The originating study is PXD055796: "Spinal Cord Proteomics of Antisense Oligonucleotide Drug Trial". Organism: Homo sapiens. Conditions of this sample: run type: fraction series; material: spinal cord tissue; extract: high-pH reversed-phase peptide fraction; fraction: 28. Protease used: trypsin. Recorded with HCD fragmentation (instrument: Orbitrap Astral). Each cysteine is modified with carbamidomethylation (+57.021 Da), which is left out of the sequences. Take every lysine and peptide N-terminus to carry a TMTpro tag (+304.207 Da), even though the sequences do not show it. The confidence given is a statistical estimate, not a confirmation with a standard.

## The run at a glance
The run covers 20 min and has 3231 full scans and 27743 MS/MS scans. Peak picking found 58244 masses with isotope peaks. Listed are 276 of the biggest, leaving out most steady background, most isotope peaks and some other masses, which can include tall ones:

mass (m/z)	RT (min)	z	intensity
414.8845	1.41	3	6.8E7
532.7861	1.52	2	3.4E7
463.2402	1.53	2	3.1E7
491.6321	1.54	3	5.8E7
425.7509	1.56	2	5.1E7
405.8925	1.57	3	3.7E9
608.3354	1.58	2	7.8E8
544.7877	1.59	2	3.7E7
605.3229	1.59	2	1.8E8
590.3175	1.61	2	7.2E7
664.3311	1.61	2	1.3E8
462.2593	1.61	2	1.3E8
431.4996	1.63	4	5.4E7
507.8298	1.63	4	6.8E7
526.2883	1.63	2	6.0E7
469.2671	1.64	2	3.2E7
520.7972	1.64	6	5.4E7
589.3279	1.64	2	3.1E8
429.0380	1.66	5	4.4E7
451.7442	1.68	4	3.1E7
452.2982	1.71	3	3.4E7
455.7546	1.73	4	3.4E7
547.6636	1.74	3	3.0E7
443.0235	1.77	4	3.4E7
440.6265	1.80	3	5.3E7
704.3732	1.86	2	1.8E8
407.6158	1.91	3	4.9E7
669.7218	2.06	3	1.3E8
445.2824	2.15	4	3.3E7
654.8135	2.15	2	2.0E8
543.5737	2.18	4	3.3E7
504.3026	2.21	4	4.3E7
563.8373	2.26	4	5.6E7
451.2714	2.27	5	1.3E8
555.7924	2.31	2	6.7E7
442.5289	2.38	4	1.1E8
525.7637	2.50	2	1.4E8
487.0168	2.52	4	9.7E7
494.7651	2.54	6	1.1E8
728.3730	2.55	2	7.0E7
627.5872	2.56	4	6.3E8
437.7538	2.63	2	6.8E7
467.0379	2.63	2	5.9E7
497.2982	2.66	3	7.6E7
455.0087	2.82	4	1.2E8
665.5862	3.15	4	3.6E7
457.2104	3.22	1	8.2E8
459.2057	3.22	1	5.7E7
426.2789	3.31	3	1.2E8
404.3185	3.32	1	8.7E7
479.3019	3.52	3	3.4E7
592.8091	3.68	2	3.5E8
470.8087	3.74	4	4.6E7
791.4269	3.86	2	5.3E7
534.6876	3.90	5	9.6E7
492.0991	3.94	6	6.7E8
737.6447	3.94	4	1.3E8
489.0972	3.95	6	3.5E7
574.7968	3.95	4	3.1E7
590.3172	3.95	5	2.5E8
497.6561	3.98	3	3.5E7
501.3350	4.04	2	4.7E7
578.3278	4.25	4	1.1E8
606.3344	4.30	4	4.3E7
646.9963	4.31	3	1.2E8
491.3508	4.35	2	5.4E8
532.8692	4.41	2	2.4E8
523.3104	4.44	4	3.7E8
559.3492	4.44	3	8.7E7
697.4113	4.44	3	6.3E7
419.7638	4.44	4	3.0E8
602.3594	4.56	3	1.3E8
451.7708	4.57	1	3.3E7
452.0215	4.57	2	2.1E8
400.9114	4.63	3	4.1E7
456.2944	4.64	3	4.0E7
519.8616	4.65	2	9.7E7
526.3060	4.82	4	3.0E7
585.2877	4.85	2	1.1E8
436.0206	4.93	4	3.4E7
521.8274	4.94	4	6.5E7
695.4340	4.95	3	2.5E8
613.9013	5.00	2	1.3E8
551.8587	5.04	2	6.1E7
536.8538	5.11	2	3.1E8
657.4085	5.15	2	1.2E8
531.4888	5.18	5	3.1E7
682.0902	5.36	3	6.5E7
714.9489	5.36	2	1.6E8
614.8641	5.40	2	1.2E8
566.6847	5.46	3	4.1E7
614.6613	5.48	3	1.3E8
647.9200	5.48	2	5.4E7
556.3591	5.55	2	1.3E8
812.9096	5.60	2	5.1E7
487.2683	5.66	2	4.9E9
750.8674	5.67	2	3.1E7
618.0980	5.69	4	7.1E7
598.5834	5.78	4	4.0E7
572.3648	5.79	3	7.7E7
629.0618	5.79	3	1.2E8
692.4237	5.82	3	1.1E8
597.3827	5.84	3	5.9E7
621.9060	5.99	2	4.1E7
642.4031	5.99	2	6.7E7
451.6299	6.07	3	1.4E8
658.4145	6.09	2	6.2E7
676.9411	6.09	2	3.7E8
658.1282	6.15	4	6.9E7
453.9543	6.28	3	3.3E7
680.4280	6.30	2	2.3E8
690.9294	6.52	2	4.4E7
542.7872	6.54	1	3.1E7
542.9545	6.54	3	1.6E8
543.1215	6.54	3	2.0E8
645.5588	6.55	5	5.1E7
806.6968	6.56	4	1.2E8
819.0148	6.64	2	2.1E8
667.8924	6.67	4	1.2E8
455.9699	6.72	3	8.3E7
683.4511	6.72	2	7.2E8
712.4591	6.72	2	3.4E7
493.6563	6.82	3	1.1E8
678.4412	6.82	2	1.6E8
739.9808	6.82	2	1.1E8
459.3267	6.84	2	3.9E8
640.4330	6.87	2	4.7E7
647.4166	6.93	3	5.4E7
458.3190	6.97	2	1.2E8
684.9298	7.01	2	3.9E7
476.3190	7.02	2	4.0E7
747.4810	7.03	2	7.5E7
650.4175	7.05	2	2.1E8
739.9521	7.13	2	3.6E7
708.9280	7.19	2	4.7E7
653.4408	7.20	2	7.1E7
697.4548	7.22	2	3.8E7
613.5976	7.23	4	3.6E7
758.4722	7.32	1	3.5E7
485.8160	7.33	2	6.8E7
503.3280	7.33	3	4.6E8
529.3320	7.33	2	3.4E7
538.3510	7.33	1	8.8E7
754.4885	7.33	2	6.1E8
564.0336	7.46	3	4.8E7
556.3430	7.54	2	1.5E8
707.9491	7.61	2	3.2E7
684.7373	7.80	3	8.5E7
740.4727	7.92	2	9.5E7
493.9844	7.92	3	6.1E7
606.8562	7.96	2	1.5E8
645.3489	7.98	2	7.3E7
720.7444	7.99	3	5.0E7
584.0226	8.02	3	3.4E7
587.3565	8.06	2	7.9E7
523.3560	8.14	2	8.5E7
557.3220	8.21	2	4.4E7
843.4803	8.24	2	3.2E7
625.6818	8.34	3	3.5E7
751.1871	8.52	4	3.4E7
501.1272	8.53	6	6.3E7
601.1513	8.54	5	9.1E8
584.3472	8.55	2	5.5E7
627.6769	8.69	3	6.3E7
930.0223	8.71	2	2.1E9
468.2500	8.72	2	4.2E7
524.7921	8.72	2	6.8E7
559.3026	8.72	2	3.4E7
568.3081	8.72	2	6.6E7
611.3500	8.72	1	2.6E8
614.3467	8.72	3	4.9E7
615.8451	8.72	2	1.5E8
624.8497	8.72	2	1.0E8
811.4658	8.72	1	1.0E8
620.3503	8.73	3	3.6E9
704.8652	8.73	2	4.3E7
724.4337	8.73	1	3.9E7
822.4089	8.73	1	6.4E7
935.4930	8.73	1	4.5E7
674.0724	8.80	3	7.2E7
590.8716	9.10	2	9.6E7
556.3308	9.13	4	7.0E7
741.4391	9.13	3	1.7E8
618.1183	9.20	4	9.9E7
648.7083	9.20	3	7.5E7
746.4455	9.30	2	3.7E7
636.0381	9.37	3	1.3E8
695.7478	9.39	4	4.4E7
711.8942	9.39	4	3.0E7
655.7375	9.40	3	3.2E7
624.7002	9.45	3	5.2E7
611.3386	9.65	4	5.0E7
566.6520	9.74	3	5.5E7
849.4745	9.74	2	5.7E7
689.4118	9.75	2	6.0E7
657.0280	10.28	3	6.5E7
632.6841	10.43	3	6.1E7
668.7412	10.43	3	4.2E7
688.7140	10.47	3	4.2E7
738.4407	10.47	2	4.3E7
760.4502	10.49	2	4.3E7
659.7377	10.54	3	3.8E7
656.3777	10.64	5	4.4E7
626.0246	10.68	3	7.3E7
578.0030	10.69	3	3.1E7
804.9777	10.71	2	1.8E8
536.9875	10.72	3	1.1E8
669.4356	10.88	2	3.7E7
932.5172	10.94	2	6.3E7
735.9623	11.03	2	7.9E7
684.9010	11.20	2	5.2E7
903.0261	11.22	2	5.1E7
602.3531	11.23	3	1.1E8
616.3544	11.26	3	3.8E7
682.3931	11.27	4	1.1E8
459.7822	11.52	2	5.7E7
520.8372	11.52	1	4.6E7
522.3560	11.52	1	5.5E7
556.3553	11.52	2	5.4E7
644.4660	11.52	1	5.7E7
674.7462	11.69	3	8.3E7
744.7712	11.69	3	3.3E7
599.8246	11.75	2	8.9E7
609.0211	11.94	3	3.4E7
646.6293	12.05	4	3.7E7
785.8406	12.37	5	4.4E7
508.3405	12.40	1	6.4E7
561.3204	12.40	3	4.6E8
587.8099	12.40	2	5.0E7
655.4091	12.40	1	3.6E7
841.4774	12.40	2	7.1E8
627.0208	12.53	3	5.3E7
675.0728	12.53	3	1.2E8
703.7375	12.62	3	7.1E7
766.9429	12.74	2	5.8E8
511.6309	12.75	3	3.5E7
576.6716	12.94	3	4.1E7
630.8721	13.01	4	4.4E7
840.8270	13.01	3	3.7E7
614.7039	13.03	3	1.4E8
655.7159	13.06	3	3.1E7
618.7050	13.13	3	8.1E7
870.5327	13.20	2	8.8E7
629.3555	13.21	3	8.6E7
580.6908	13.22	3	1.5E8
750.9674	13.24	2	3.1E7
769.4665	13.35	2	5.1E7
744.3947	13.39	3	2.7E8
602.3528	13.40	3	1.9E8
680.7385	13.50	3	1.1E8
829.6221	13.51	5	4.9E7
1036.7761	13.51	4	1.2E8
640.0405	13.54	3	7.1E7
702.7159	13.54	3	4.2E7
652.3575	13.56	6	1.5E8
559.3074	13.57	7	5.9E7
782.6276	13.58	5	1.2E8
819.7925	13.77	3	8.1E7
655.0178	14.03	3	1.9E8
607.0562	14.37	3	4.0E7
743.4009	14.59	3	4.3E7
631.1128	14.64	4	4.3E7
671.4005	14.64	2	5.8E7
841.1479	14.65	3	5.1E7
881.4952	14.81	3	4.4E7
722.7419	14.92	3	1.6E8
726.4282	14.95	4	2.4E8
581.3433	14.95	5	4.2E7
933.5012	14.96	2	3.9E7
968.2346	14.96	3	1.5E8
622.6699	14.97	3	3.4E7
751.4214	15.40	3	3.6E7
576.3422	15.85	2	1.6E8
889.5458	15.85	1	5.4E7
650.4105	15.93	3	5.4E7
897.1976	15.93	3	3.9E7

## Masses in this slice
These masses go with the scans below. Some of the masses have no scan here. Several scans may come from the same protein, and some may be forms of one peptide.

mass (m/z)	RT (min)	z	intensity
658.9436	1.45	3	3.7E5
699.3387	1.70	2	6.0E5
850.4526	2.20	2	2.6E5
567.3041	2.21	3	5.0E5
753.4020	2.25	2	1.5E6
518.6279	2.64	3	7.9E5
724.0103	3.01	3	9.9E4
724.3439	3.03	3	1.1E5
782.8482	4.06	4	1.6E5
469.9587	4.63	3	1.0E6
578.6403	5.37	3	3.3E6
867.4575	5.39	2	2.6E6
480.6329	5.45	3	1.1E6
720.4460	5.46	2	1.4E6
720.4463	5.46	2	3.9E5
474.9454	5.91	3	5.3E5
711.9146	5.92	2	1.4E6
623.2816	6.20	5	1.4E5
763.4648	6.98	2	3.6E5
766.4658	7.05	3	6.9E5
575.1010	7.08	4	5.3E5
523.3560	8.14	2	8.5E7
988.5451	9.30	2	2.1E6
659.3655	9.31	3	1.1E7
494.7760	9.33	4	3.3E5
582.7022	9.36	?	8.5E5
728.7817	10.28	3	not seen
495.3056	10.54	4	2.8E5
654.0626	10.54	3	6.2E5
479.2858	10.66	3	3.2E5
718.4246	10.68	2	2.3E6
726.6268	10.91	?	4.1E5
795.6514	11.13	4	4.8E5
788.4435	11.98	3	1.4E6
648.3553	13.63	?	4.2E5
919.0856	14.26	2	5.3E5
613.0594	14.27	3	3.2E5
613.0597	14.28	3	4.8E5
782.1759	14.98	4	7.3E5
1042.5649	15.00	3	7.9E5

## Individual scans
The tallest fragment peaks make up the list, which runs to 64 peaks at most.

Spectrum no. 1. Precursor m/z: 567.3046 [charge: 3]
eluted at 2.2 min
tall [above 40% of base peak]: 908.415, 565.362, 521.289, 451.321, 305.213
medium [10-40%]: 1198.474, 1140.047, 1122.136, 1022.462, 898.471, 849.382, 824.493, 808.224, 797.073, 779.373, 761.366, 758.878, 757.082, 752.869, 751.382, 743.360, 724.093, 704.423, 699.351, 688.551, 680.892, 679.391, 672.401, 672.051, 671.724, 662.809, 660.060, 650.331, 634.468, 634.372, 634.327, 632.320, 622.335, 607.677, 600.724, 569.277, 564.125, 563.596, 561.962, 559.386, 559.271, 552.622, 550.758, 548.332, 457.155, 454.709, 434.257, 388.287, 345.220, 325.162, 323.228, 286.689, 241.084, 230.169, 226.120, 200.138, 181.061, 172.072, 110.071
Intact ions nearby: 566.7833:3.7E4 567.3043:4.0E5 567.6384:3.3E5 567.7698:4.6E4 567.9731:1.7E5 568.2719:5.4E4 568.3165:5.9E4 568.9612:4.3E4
Peak annotations: y1 (451.321) | y2 (565.362) | b1 (434.257) | b2 (521.289) | b3 (650.331) | b4 (779.373) | b5 (908.415) | b6 (1022.462) | y2-NH3 (548.332) | b3-H2O (632.320) | b4-H2O (761.366) | a3 (622.335) | a4 (751.382) | intact tag (305.213)
Best hit: ESEEENLNK (99%)
Source protein: Double-stranded RNA-binding protein Staufen homolog 1 (STAU1, O95793)

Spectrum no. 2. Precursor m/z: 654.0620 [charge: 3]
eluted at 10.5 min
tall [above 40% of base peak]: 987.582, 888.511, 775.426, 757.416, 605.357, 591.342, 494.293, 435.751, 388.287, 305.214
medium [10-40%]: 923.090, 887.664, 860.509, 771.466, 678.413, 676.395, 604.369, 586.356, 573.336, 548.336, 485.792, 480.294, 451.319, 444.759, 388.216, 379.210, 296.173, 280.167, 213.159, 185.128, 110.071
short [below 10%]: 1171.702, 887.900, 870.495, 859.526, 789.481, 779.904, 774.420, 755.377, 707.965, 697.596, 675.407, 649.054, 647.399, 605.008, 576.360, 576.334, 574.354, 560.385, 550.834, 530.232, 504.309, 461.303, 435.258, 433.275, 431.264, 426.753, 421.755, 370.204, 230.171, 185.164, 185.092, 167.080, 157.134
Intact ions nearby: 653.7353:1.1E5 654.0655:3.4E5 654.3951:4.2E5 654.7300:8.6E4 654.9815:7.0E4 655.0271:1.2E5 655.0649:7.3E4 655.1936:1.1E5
Peak annotations: y1 (451.319) | y2 (548.336) | y3 (605.357) | y4 (676.395) | y5 (789.481) | y6 (860.509) | b1 (433.275) | b2 (504.309) | b3 (591.342) | b5 (775.426) | b6 (888.511) | b7 (987.582) | b9 (1171.702) | b3-H2O (573.336) | b5-H2O (757.416) | b6-H2O (870.495) | int(IA-CO) (157.134) | int(SP-H2O) (167.080) | int(SP) (185.092) | int(IA) (185.128) | int(IV-CO) (185.164) | int(IV) (213.159) | intact tag (305.214)
Best hit: QASPSIVIALAGN[-17.0265]K (75%) or something else (25%)
Source protein: Ras-related protein Rab-5B (RAB5B, P61020), if the peptide is right

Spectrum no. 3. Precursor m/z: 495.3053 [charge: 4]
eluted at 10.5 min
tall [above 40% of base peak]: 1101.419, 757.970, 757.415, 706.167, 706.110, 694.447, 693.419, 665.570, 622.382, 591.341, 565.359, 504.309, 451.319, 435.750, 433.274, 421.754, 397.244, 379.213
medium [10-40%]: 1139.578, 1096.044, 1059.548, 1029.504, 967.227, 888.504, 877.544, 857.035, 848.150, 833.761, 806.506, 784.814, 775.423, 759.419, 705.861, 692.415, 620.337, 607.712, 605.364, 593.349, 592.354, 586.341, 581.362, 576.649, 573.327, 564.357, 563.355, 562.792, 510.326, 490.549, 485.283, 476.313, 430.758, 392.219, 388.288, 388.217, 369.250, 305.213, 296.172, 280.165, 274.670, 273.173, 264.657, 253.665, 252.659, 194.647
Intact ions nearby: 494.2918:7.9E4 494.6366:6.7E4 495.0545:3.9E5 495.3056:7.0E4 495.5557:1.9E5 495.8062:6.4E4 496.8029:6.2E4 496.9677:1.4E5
Peak annotations: y1 (451.319) | y2 (565.359) | y3 (622.382) | y4 (693.419) | y5 (806.506) | y6 (877.544) | b1 (433.274) | b2 (504.309) | b3 (591.341) | b5 (775.423) | b6 (888.504) | y2-NH3²⁺ (274.670) | y6-NH3²⁺ (430.758) | b3-H2O (573.327) | b5-H2O (757.415) | a2 (476.313) | p-H2O⁴⁺ (490.549) | int(IALA) (369.250) | int(PSIV) (397.244) | int(PSIVI) (510.326) | int(PSIVIA) (581.362) | intact tag (305.213)
Best hit: QASPSIVIALAGNK selected as M+1 (99%)
Source protein: Ras-related protein Rab-5B (RAB5B, P61020)

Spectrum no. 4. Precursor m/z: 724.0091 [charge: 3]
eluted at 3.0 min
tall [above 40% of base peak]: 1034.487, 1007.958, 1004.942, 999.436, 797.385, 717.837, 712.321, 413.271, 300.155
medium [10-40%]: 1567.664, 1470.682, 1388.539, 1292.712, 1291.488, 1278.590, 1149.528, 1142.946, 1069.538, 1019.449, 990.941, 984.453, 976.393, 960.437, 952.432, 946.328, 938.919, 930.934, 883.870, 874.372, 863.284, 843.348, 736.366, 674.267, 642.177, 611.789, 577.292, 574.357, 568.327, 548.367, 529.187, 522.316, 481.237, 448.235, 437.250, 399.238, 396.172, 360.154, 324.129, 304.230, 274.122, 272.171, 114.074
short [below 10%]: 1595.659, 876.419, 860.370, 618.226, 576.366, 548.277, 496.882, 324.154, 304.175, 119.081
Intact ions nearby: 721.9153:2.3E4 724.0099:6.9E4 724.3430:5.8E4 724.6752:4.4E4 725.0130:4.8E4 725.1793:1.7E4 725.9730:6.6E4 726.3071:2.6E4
Peak annotations: y3 (448.235) | y7 (876.419) | y9 (1034.487) | y10 (1149.528) | y12²⁺ (717.837) | y15²⁺ (883.870) | b4 (736.366) | b10²⁺ (712.321) | b12²⁺ (797.385) | int(EAV) (300.155)
Best hit: VGCDREDSAEAVECLR (99%)
Source protein: Neuroligin-2 (NLGN2, Q8NFZ4)

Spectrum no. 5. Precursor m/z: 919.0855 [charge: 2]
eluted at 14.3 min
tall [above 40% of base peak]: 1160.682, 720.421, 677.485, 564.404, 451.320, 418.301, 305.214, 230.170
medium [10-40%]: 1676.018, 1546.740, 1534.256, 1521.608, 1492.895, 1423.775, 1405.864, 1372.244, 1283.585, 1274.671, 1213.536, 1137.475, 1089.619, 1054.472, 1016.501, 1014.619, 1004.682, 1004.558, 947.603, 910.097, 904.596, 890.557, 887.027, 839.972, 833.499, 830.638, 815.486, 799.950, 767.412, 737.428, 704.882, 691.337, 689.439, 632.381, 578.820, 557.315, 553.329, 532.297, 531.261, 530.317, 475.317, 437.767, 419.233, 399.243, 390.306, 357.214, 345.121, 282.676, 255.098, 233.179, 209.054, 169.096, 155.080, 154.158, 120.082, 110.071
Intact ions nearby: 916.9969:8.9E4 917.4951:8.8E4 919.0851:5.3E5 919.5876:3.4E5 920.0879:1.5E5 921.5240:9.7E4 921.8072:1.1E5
Peak annotations: y1 (451.320) | y2 (564.404) | y3 (677.485) | y6 (1004.682) | b1 (418.301) | b4 (720.421) | b5 (833.499) | b8 (1160.682) | b5-H2O (815.486) | a1 (390.306) | p-H2O²⁺ (910.097) | intact tag (305.214)
Best hit: ITNSLVLDIIK (99%)
Source protein: O-phosphoseryl-tRNA(Sec) selenium transferase (SEPSECS, Q9HD40)

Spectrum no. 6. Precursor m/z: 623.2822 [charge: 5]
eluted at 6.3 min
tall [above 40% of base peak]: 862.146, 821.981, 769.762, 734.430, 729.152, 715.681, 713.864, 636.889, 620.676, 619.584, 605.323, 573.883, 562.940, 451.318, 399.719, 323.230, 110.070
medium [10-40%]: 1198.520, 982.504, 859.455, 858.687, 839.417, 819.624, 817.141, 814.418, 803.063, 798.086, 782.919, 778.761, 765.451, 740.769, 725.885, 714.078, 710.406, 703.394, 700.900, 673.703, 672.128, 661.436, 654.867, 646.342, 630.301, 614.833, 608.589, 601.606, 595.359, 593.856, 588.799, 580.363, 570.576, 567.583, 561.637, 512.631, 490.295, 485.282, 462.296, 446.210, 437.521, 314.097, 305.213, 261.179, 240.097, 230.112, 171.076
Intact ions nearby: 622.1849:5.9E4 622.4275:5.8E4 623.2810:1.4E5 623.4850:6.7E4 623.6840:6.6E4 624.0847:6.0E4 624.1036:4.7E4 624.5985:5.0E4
Peak annotations: y1 (451.318) | y2 (580.363) | y4²⁺ (399.719) | b2 (490.295) | b3 (605.323) | b8 (1198.520) | a2 (462.296) | intact tag (305.213)
Best hit: NADMSEDMQQDAVDCATQAM[+15.9949]EK (65%) or NADM[+15.9949]SEDMQQDAVDCATQAMEK (15%) or NADMSEDM[+15.9949]QQDAVDCATQAMEK (5%)
The peaks do not settle the modification site.
Source protein: Dynein light chain 2, cytoplasmic (DYNLL2, Q96FJ2)

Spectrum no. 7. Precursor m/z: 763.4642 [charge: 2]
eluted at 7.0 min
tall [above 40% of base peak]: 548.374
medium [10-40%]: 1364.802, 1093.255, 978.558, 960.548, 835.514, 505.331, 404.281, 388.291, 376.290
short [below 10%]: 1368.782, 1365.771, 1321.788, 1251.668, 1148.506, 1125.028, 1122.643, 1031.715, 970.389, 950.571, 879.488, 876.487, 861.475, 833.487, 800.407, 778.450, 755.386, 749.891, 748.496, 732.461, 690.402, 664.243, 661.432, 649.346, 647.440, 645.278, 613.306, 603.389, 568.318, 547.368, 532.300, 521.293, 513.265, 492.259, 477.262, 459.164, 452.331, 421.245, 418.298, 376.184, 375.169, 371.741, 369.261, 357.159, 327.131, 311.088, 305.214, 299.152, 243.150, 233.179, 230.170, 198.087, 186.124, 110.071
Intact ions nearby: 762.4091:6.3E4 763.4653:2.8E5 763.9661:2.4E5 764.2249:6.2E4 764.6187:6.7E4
Peak annotations: y2 (548.374) | y3 (647.440) | y4 (748.496) | y5 (835.514) | y7 (1122.643) | b1 (404.281) | b2 (505.331) | b4 (778.450) | b5 (879.488) | b6 (978.558) | b5-H2O (861.475) | b6-H2O (960.548) | a1 (376.290) | int(TWS) (375.169) | intact tag (305.214)
Best hit: VTWSTVPK (99%)
Source protein: Neural cell adhesion molecule L1-like protein (CHL1, O00533)

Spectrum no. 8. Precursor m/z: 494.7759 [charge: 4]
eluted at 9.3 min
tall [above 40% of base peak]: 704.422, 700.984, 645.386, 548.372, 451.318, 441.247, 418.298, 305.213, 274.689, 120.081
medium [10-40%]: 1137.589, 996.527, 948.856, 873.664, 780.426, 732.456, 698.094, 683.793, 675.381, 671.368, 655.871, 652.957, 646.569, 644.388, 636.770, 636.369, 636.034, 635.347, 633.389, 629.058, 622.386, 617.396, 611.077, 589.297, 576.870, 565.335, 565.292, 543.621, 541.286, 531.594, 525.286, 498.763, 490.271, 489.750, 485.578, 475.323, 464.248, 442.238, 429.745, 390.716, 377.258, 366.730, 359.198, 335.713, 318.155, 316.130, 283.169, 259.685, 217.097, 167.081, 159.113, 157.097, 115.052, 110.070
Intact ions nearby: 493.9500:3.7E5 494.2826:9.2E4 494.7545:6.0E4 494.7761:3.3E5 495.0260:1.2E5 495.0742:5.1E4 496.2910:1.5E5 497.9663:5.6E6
Peak annotations: y1 (451.318) | y2 (548.372) | y2²⁺ (274.689) | y4 (732.456) | y4²⁺ (366.730) | b1 (418.298) | b2 (565.335) | b4 (780.426) | y3-H2O (617.396) | b6-H2O (996.527) | p-H2O⁴⁺ (490.271) | int(MPS) (316.130) | Imm-F (120.081) | intact tag (305.213)
Best hit: IM[+15.9949]NTFSVMPSPK (99%)
Source protein: Tubulin beta-2A chain (TUBB2A, Q13885) (or a close relative)

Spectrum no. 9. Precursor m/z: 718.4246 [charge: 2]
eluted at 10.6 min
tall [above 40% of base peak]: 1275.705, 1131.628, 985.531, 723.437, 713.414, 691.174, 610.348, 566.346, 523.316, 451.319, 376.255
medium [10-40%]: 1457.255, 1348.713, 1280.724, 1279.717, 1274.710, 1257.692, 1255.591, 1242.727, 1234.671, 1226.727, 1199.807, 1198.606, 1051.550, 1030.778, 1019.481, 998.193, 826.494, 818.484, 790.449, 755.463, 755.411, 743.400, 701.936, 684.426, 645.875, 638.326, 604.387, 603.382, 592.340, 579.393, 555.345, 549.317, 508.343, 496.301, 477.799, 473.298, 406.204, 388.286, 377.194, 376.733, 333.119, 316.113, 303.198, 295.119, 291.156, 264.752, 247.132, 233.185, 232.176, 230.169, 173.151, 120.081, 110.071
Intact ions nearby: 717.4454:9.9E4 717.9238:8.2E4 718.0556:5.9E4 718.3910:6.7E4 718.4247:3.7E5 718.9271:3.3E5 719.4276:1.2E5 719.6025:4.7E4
Peak annotations: y1 (451.319) | y2 (566.346) | y3 (713.414) | y4 (826.494) | b1 (376.255) | b2 (523.316) | b3 (610.348) | b4 (723.437) | b6 (985.531) | y2-NH3 (549.317) | b3-H2O (592.340) | Imm-F (120.081)
Best hit: AFSLFDK (99%)
Source protein: Calmodulin-1 (CALM1, P0DP23) (or a close relative)

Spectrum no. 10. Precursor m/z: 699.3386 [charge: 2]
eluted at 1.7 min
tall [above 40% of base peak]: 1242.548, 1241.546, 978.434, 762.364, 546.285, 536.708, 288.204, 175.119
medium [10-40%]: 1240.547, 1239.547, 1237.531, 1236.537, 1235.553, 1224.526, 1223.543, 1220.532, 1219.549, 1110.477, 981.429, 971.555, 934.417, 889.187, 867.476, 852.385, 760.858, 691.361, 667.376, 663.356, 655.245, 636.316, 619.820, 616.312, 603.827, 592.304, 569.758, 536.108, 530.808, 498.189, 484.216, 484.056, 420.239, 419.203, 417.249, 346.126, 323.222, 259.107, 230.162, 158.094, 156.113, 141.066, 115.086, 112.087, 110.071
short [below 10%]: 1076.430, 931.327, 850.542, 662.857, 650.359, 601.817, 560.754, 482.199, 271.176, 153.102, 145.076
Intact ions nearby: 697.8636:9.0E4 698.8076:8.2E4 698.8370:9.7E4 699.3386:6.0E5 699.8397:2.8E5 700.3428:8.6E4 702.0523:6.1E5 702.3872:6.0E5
Peak annotations: y1 (175.119) | y2 (288.204) | y3 (417.249) | y4 (546.285) | y6 (762.364) | y8 (978.434) | b1 (420.239) | b3 (636.316) | b5 (852.385) | b6 (981.429) | b7 (1110.477) | b8 (1223.543) | y1-NH3 (158.094) | y2-NH3 (271.176) | int(SEE) (346.126) | Imm-R-NH3 (112.087)
Best hit: DTDSEEEIR (99%)
Source protein: Calmodulin-1 (CALM1, P0DP23)

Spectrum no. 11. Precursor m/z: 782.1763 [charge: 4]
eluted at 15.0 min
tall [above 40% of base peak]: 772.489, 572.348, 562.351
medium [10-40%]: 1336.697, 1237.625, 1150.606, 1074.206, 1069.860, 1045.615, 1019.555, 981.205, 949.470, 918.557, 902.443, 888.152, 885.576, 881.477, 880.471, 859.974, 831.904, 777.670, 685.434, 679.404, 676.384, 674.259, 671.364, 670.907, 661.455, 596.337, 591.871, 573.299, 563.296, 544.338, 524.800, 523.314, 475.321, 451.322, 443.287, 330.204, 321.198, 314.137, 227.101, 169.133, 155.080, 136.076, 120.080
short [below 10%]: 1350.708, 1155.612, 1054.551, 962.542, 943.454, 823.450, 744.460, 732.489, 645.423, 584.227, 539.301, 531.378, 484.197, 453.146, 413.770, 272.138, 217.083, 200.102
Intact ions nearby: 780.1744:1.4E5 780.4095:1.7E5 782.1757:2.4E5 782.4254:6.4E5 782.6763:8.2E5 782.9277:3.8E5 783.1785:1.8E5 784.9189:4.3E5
Peak annotations: y5 (572.348) | y6 (685.434) | y8 (962.542) | y9 (1019.555) | y10 (1150.606) | y11 (1237.625) | y12 (1350.708) | b2 (475.321) | b3 (562.351) | b5 (772.489) | b6 (885.576) | y2-NH3 (272.138) | b3-H2O (544.338) | p-H2O⁴⁺ (777.670) | Imm-Y (136.076)
Best hit: AVSPLLLTTTNSSEGLSMGNYIGLINR (90%)
Source protein: Interferon-induced, double-stranded RNA-activated protein kinase (EIF2AK2, P19525)

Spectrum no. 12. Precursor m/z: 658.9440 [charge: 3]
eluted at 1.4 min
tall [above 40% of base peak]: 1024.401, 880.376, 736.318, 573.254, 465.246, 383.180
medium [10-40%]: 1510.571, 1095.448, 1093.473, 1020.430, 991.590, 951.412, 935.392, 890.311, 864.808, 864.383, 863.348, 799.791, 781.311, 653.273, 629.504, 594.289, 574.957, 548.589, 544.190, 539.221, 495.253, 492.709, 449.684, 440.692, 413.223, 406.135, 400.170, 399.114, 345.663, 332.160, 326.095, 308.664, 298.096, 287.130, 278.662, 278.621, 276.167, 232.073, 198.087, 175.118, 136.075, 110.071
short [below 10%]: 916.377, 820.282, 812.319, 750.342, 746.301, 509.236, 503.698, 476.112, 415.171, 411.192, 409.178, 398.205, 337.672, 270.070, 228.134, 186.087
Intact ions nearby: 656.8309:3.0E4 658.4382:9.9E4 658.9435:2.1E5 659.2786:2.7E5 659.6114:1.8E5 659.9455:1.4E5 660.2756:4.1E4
Peak annotations: y1 (175.118) | y2 (276.167) | y3 (413.223) | y4 (573.254) | y4²⁺ (287.130) | y5 (736.318) | y6 (864.383) | y7 (1024.401) | y8 (1095.448) | y12 (1510.571) | b1 (465.246) | b2 (594.289) | b5 (880.376) | b6 (951.412) | y4-NH3²⁺ (278.621) | y7-H2O²⁺ (503.698) | y8-H2O²⁺ (539.221) | b5-NH3 (863.348) | p-NH3³⁺ (653.273) | int(AC) (232.073) | int(CH) (298.096) | Imm-H (110.071) | Imm-Y (136.075)
Best hit: CENGDACQYCHTR (99%)
Source protein: RING finger protein unkempt homolog (UNK, Q9C0B0)

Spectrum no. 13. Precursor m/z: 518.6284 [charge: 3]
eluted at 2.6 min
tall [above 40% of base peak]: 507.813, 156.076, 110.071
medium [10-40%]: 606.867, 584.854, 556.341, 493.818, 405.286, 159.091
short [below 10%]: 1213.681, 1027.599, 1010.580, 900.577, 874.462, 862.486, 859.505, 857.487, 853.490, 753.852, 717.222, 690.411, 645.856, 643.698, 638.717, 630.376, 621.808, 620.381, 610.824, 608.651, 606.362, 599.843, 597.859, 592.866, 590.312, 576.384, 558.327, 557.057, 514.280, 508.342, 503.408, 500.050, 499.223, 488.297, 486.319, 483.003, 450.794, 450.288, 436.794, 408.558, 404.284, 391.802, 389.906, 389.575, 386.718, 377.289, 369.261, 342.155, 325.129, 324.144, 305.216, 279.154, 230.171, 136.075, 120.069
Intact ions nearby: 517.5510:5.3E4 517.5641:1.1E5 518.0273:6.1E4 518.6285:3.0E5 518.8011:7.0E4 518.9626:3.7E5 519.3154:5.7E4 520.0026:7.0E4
Peak annotations: y1 (156.076) | y2 (342.155) | b1²⁺ (369.261) | b2 (900.577) | b2²⁺ (450.794) | b3²⁺ (507.813) | b4²⁺ (556.341) | b5²⁺ (606.867) | y2-H2O (324.144) | b5-H2O²⁺ (597.859) | Imm-H (110.071) | Imm-Y (136.075) | Imm-W (159.091) | intact tag (305.216)
Best hit: KYNPTWH (98%)
Source protein: Dynein light chain 2, cytoplasmic (DYNLL2, Q96FJ2) (or a close relative)

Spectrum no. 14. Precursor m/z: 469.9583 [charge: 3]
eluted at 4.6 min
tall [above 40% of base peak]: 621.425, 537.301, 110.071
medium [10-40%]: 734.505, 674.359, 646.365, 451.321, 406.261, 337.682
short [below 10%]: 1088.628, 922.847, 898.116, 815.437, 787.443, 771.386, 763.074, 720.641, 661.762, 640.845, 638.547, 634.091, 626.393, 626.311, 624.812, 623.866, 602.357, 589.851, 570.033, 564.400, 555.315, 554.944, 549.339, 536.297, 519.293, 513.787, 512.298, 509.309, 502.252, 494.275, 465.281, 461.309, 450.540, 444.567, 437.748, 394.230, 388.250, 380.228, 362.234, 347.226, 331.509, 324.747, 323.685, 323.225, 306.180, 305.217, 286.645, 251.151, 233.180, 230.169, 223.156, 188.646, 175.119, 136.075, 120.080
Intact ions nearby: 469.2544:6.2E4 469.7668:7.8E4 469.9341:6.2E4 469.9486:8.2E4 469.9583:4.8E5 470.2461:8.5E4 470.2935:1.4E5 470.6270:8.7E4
Peak annotations: y1 (451.321) | y2 (564.400) | y3 (621.425) | y4 (734.505) | b1 (406.261) | b2 (537.301) | b3 (674.359) | b3²⁺ (337.682) | b4 (787.443) | b4²⁺ (394.230) | b2-H2O (519.293) | a2 (509.309) | a3 (646.365) | int(HL-CO) (223.156) | int(HL) (251.151) | Imm-H (110.071)
Best hit: TMHLGLK (99%)
Source protein: Catenin delta-2 (CTNND2, Q9UQB3)

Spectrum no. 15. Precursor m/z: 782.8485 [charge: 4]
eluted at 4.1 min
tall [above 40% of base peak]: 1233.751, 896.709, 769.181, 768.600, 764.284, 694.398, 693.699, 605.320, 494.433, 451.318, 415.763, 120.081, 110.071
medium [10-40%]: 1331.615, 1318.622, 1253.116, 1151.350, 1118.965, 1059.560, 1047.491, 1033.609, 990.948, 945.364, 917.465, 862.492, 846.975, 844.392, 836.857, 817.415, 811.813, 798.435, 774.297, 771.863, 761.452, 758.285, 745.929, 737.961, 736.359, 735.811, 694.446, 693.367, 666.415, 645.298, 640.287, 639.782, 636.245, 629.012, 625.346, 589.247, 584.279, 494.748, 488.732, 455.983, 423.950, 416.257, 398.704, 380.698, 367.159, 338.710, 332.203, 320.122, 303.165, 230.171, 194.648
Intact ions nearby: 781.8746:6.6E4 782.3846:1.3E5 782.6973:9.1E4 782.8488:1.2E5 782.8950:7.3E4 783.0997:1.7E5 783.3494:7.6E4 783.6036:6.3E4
Peak annotations: y1 (451.318) | y4 (798.435) | b3 (605.320) | b4 (736.359) | y5-CH4SO (862.492)
Best hit: NADMSEDM[+15.9949]QQDAVDCATQAM[+15.9949]EK (55%) or something else (45%)
Source protein: Dynein light chain 2, cytoplasmic (DYNLL2, Q96FJ2), if the peptide is right

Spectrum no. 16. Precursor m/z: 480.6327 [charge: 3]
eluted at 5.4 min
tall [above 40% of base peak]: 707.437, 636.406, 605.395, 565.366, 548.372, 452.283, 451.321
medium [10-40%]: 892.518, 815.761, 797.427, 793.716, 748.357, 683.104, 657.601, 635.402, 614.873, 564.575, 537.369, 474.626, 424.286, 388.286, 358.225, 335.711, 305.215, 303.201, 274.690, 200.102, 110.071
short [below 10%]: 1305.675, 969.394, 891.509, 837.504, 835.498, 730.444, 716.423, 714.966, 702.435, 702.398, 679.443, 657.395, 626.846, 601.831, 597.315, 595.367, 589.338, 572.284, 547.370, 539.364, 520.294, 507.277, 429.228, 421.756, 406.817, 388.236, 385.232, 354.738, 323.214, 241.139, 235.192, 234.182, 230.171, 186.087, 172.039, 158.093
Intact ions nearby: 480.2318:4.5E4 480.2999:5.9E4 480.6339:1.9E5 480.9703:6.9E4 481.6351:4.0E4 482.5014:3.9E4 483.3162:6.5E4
Peak annotations: y1 (451.321) | y2 (548.372) | y2²⁺ (274.690) | y3 (605.395) | y3²⁺ (303.201) | b1 (452.283) | b2 (565.366) | b3 (636.406) | b4 (707.437) | b5 (835.498) | b6 (892.518) | y4-NH3 (716.423) | a1 (424.286) | a2 (537.369) | a4 (679.443) | p-H2O³⁺ (474.626) | int(QG-CO) (158.093) | int(QG) (186.087) | int(AQ) (200.102) | intact tag (305.215)
Best hit: FIAAQGPK (99%)
Source protein: Receptor-type tyrosine-protein phosphatase alpha (PTPRA, P18433) (or a close relative)

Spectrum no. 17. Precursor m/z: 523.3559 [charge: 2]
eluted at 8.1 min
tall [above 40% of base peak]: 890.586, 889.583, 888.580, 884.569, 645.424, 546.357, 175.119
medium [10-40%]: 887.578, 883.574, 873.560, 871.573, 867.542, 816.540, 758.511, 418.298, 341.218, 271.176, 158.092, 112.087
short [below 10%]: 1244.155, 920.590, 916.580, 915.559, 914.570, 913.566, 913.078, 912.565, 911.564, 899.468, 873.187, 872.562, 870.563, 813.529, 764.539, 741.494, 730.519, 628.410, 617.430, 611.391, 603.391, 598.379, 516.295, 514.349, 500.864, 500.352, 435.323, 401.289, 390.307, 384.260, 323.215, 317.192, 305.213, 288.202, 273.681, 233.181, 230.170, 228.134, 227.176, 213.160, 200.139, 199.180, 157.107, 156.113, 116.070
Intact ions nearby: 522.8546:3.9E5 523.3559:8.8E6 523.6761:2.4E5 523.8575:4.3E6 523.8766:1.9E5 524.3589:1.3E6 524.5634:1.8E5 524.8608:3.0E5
Peak annotations: y1 (175.119) | y2 (288.202) | y3 (401.289) | y4 (500.352) | y6 (628.410) | b1 (418.298) | b3 (546.357) | b4 (645.424) | b5 (758.511) | y1-H2O (157.107) | y1-NH3 (158.092) | y2-NH3 (271.176) | y3-NH3 (384.260) | y6-NH3 (611.391) | a1 (390.307) | a4 (617.430) | p-H2O²⁺ (514.349) | int(GAV) (228.134) | int(GAVI) (341.218) | Imm-R-NH3 (112.087) | intact tag (305.213)
Best hit: LGAVILR (70%) or something else (30%)
Source protein: Polycystin-1 (PKD1, P98161), if the peptide is right

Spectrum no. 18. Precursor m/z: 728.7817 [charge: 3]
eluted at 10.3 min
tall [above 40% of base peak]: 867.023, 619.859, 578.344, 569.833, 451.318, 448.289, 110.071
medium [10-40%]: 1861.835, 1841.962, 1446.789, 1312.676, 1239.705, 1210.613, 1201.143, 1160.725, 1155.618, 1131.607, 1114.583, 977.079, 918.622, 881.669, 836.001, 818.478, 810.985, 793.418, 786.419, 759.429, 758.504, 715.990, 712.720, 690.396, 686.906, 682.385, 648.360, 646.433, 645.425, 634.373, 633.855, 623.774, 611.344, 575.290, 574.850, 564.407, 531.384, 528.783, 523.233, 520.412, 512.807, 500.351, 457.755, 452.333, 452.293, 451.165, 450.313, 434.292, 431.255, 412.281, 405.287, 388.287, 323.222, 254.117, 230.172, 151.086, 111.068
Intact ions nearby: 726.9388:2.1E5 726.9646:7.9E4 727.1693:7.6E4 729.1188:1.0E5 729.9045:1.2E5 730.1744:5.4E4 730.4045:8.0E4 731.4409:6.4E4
Peak annotations: y1 (451.318) | y2 (564.407) | y5 (918.622) | y7 (1160.725) | b2 (531.384) | b3 (645.425) | b4 (758.504) | b5²⁺ (448.289) | b6²⁺ (512.807) | b7²⁺ (569.833) | b8²⁺ (633.855) | b9²⁺ (690.396) | b11²⁺ (810.985) | y1-NH3 (434.292) | y11-H2O²⁺ (818.478) | Imm-H (110.071)
Best hit: LLNLHENQIQIIK (99%)
Source protein: Leucine-rich repeat-containing protein 4C (LRRC4C, Q9HCJ2)

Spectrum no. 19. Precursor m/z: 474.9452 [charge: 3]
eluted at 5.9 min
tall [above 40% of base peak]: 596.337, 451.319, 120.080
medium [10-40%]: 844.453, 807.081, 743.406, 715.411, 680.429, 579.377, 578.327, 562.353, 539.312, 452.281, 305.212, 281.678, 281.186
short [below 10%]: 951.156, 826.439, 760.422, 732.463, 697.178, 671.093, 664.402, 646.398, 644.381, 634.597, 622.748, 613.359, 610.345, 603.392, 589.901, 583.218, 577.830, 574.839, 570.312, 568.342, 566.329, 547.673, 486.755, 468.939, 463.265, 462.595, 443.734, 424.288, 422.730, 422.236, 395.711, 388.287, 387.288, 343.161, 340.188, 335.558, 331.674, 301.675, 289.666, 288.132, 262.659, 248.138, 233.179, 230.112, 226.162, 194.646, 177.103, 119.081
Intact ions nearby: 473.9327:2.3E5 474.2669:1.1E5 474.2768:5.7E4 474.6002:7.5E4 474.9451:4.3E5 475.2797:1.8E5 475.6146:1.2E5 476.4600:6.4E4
Peak annotations: y1 (451.319) | y1²⁺ (226.162) | y2 (579.377) | y3 (680.429) | b1 (452.281) | b2 (539.312) | b3 (596.337) | b4 (743.406) | b5 (844.453) | y2-NH3 (562.353) | y2-NH3²⁺ (281.678) | b3-H2O (578.327) | b5-H2O (826.439) | a1 (424.288) | a3 (568.342) | a4 (715.411) | p-H2O³⁺ (468.939) | int(TQ) (230.112) | Imm-F (120.080) | intact tag (305.212)
Best hit: FSGFTQK (99%)
Source protein: Cytochrome c oxidase subunit 7A2-like, mitochondrial (COX7A2L, O14548)

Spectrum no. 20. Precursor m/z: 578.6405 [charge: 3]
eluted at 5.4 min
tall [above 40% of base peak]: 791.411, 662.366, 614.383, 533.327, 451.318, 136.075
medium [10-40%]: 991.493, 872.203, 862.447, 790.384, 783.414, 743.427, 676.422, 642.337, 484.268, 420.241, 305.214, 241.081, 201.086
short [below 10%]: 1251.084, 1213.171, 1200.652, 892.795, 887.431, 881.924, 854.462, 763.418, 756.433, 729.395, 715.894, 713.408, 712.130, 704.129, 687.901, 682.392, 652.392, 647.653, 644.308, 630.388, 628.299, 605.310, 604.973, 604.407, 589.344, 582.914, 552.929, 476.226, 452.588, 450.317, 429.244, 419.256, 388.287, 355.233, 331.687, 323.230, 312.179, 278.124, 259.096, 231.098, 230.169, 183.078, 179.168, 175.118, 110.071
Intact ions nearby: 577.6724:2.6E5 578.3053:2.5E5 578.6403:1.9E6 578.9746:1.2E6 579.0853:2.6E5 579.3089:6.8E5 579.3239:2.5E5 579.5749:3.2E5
Peak annotations: y1 (451.318) | y2 (614.383) | y3 (743.427) | b1 (420.241) | b2 (533.327) | b3 (662.366) | b4 (791.411) | b5 (862.447) | b6 (991.493) | y4-H2O (854.462) | a4 (763.418) | int(EA-H2O) (183.078) | int(EA) (201.086) | Imm-Y (136.075) | intact tag (305.214)
Best hit: DLEEAEEYK (99%)
Source protein: Tubulin-specific chaperone A (TBCA, O75347)

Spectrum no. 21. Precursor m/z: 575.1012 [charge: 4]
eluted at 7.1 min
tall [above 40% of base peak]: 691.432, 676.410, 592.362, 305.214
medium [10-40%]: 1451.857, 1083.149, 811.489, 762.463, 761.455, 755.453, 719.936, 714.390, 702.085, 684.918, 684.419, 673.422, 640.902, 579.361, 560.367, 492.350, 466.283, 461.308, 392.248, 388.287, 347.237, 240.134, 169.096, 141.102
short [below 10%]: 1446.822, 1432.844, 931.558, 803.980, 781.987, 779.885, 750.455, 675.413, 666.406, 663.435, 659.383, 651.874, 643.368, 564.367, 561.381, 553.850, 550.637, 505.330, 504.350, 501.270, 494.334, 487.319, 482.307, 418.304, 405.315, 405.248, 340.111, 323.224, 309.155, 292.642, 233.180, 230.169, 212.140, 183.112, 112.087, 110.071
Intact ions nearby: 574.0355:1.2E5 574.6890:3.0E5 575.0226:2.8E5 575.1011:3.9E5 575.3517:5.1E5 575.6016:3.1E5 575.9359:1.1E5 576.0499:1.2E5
Peak annotations: y4 (482.307) | y5 (579.361) | y6 (676.410) | y9²⁺ (640.902) | y10²⁺ (684.419) | y11²⁺ (719.936) | y12²⁺ (755.453) | y13²⁺ (803.980) | b1 (392.248) | b2 (505.330) | b3 (592.362) | b4 (691.432) | b11²⁺ (811.489) | y6-NH3 (659.383) | y10-H2O²⁺ (675.413) | b2-H2O (487.319) | b4-H2O (673.422) | a3 (564.367) | a4 (663.435) | int(PA-CO) (141.102) | int(PA) (169.096) | int(PAA) (240.134) | int(PPPL) (405.248) | Imm-R-NH3 (112.087) | intact tag (305.214)
Best hit: SLSVPAASTAKPPPLPR (99%)
Source protein: Tuberin (TSC2, P49815)

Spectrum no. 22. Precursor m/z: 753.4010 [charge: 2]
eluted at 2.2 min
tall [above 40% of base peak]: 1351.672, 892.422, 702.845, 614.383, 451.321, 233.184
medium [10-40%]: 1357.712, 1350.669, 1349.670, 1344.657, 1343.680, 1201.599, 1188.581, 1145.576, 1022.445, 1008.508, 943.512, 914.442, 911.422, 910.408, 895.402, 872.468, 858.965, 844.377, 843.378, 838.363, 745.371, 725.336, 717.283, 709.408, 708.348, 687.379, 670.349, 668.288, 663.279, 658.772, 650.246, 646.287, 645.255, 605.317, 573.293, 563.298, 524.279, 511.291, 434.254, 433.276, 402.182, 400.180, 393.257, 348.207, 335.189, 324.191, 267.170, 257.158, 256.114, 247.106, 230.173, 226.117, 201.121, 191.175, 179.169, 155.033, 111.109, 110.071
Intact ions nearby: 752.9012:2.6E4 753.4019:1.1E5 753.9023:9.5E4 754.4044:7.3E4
Relative to scan 20, the neutral mass is about 228.11 Da lighter. Shared peaks include that scan's y1 and y2. Shifted by that mass: that scan's b3 to 434.254 (b1 here), b4 to 563.298 (b2 here).
Peak annotations: y1 (451.321) | y2 (614.383) | y4 (872.468) | y5 (943.512) | b1 (434.254) | b2 (563.298) | b5 (892.422) | b4-H2O (745.371)
Best hit: EEAEEYK (95%)
Source protein: Tubulin-specific chaperone A (TBCA, O75347)

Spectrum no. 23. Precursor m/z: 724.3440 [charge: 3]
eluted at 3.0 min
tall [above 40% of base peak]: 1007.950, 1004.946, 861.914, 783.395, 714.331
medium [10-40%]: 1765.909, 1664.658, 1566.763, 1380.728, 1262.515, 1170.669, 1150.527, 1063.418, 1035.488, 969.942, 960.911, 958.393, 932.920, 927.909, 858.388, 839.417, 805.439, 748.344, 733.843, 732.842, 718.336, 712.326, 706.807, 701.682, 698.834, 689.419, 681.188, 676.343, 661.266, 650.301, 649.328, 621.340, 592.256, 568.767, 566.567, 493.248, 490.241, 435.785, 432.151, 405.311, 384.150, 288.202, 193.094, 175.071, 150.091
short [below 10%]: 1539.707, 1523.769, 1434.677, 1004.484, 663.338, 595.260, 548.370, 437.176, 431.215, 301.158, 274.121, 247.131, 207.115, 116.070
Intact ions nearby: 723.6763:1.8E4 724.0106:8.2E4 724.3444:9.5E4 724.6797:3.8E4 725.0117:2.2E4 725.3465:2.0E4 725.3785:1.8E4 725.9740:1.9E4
Peak annotations: y2 (288.202) | y5 (676.343) | y12 (1434.677) | b3 (621.340) | b7²⁺ (568.767) | b10²⁺ (712.326) | b13²⁺ (861.914) | y3-NH3 (431.215) | b6-NH3 (1004.484) | b14-H2O²⁺ (932.920) | p-NH3³⁺ (718.336)
Best hit: VGCDREDSAEAVECLR selected as M+1 (45%) or something else (55%)
Source protein: Neuroligin-2 (NLGN2, Q8NFZ4), if the peptide is right

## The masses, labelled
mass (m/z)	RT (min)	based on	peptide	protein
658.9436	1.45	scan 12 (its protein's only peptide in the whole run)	CENGDACQYCHTR	UNK (rests on one peptide)
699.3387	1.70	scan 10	DTDSEEEIR	CALM1
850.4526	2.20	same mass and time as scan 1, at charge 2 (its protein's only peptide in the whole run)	ESEEENLNK	STAU1 (rests on one peptide)
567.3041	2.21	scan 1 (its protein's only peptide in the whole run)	ESEEENLNK	STAU1 (rests on one peptide)
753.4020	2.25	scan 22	EEAEEYK	TBCA
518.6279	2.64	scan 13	KYNPTWH	DYNLL2 (or a close relative)
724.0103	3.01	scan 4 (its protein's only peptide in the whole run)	VGCDREDSAEAVECLR	NLGN2 (rests on one peptide)
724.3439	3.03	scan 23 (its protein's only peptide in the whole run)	VGCDREDSAEAVECLR selected as M+1 (only a guess)	NLGN2, if the peptide is right (rests on one peptide)
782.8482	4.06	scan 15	NADMSEDM[+15.9949]QQDAVDCATQAM[+15.9949]EK (uncertain)	DYNLL2, if the peptide is right
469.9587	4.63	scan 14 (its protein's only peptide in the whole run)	TMHLGLK	CTNND2 (rests on one peptide)
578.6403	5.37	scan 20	DLEEAEEYK	TBCA
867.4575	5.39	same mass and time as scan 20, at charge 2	DLEEAEEYK	TBCA
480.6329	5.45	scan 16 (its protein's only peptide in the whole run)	FIAAQGPK	PTPRA (or a close relative) (rests on one peptide)
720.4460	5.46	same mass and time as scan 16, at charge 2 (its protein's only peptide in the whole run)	FIAAQGPK	PTPRA (or a close relative) (rests on one peptide)
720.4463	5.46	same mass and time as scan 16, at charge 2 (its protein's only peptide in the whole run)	FIAAQGPK	PTPRA (or a close relative) (rests on one peptide)
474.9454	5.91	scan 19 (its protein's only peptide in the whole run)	FSGFTQK	COX7A2L (rests on one peptide)
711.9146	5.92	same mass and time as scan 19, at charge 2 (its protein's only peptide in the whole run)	FSGFTQK	COX7A2L (rests on one peptide)
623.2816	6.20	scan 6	NADMSEDMQQDAVDCATQAM[+15.9949]EK (site uncertain)	DYNLL2
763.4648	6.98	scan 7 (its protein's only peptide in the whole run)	VTWSTVPK	CHL1 (rests on one peptide)
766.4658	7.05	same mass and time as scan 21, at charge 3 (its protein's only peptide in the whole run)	SLSVPAASTAKPPPLPR	TSC2 (rests on one peptide)
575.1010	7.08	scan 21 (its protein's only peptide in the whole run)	SLSVPAASTAKPPPLPR	TSC2 (rests on one peptide)
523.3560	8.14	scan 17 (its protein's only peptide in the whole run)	LGAVILR (uncertain)	PKD1, if the peptide is right (rests on one peptide)
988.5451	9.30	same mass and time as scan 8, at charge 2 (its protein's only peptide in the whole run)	IM[+15.9949]NTFSVMPSPK	TUBB2A (or a close relative) (rests on one peptide)
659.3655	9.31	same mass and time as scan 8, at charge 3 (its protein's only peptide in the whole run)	IM[+15.9949]NTFSVMPSPK	TUBB2A (or a close relative) (rests on one peptide)
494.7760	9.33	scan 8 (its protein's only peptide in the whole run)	IM[+15.9949]NTFSVMPSPK	TUBB2A (or a close relative) (rests on one peptide)
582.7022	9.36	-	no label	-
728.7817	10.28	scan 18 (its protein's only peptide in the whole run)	LLNLHENQIQIIK	LRRC4C (rests on one peptide)
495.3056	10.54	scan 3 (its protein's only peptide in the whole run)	QASPSIVIALAGNK selected as M+1	RAB5B (rests on one peptide)
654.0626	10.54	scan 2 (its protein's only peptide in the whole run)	QASPSIVIALAGN[-17.0265]K (uncertain)	RAB5B, if the peptide is right (rests on one peptide)
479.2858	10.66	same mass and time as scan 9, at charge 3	AFSLFDK	CALM1 (or a close relative)
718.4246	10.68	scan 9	AFSLFDK	CALM1 (or a close relative)
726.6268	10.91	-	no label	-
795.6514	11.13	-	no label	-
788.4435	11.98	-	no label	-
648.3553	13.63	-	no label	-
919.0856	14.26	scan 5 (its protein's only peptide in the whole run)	ITNSLVLDIIK	SEPSECS (rests on one peptide)
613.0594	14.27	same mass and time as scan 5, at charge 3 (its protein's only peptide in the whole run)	ITNSLVLDIIK	SEPSECS (rests on one peptide)
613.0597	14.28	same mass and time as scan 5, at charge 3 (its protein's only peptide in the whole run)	ITNSLVLDIIK	SEPSECS (rests on one peptide)
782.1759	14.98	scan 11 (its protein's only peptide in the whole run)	AVSPLLLTTTNSSEGLSMGNYIGLINR	EIF2AK2 (rests on one peptide)
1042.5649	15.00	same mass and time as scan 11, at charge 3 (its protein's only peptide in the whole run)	AVSPLLLTTTNSSEGLSMGNYIGLINR	EIF2AK2 (rests on one peptide)

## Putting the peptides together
- Scans 6 and 13: 2 peptides of Dynein light chain 2, cytoplasmic (DYNLL2, Q96FJ2). These scans cover residues 10-31 and 49-55 of its 89 residues. 1 of the peptides could also come from a close relative. Scan 15 may belong here too.
- Scans 9 and 10: 2 peptides of Calmodulin-1 (CALM1, P0DP23). These scans cover residues 16-22 and 79-87 of its 149 residues. 1 of the peptides could also come from a close relative.
- Scans 20 and 22: 2 peptides of Tubulin-specific chaperone A (TBCA, O75347). These scans cover residues 87-95 of its 108 residues.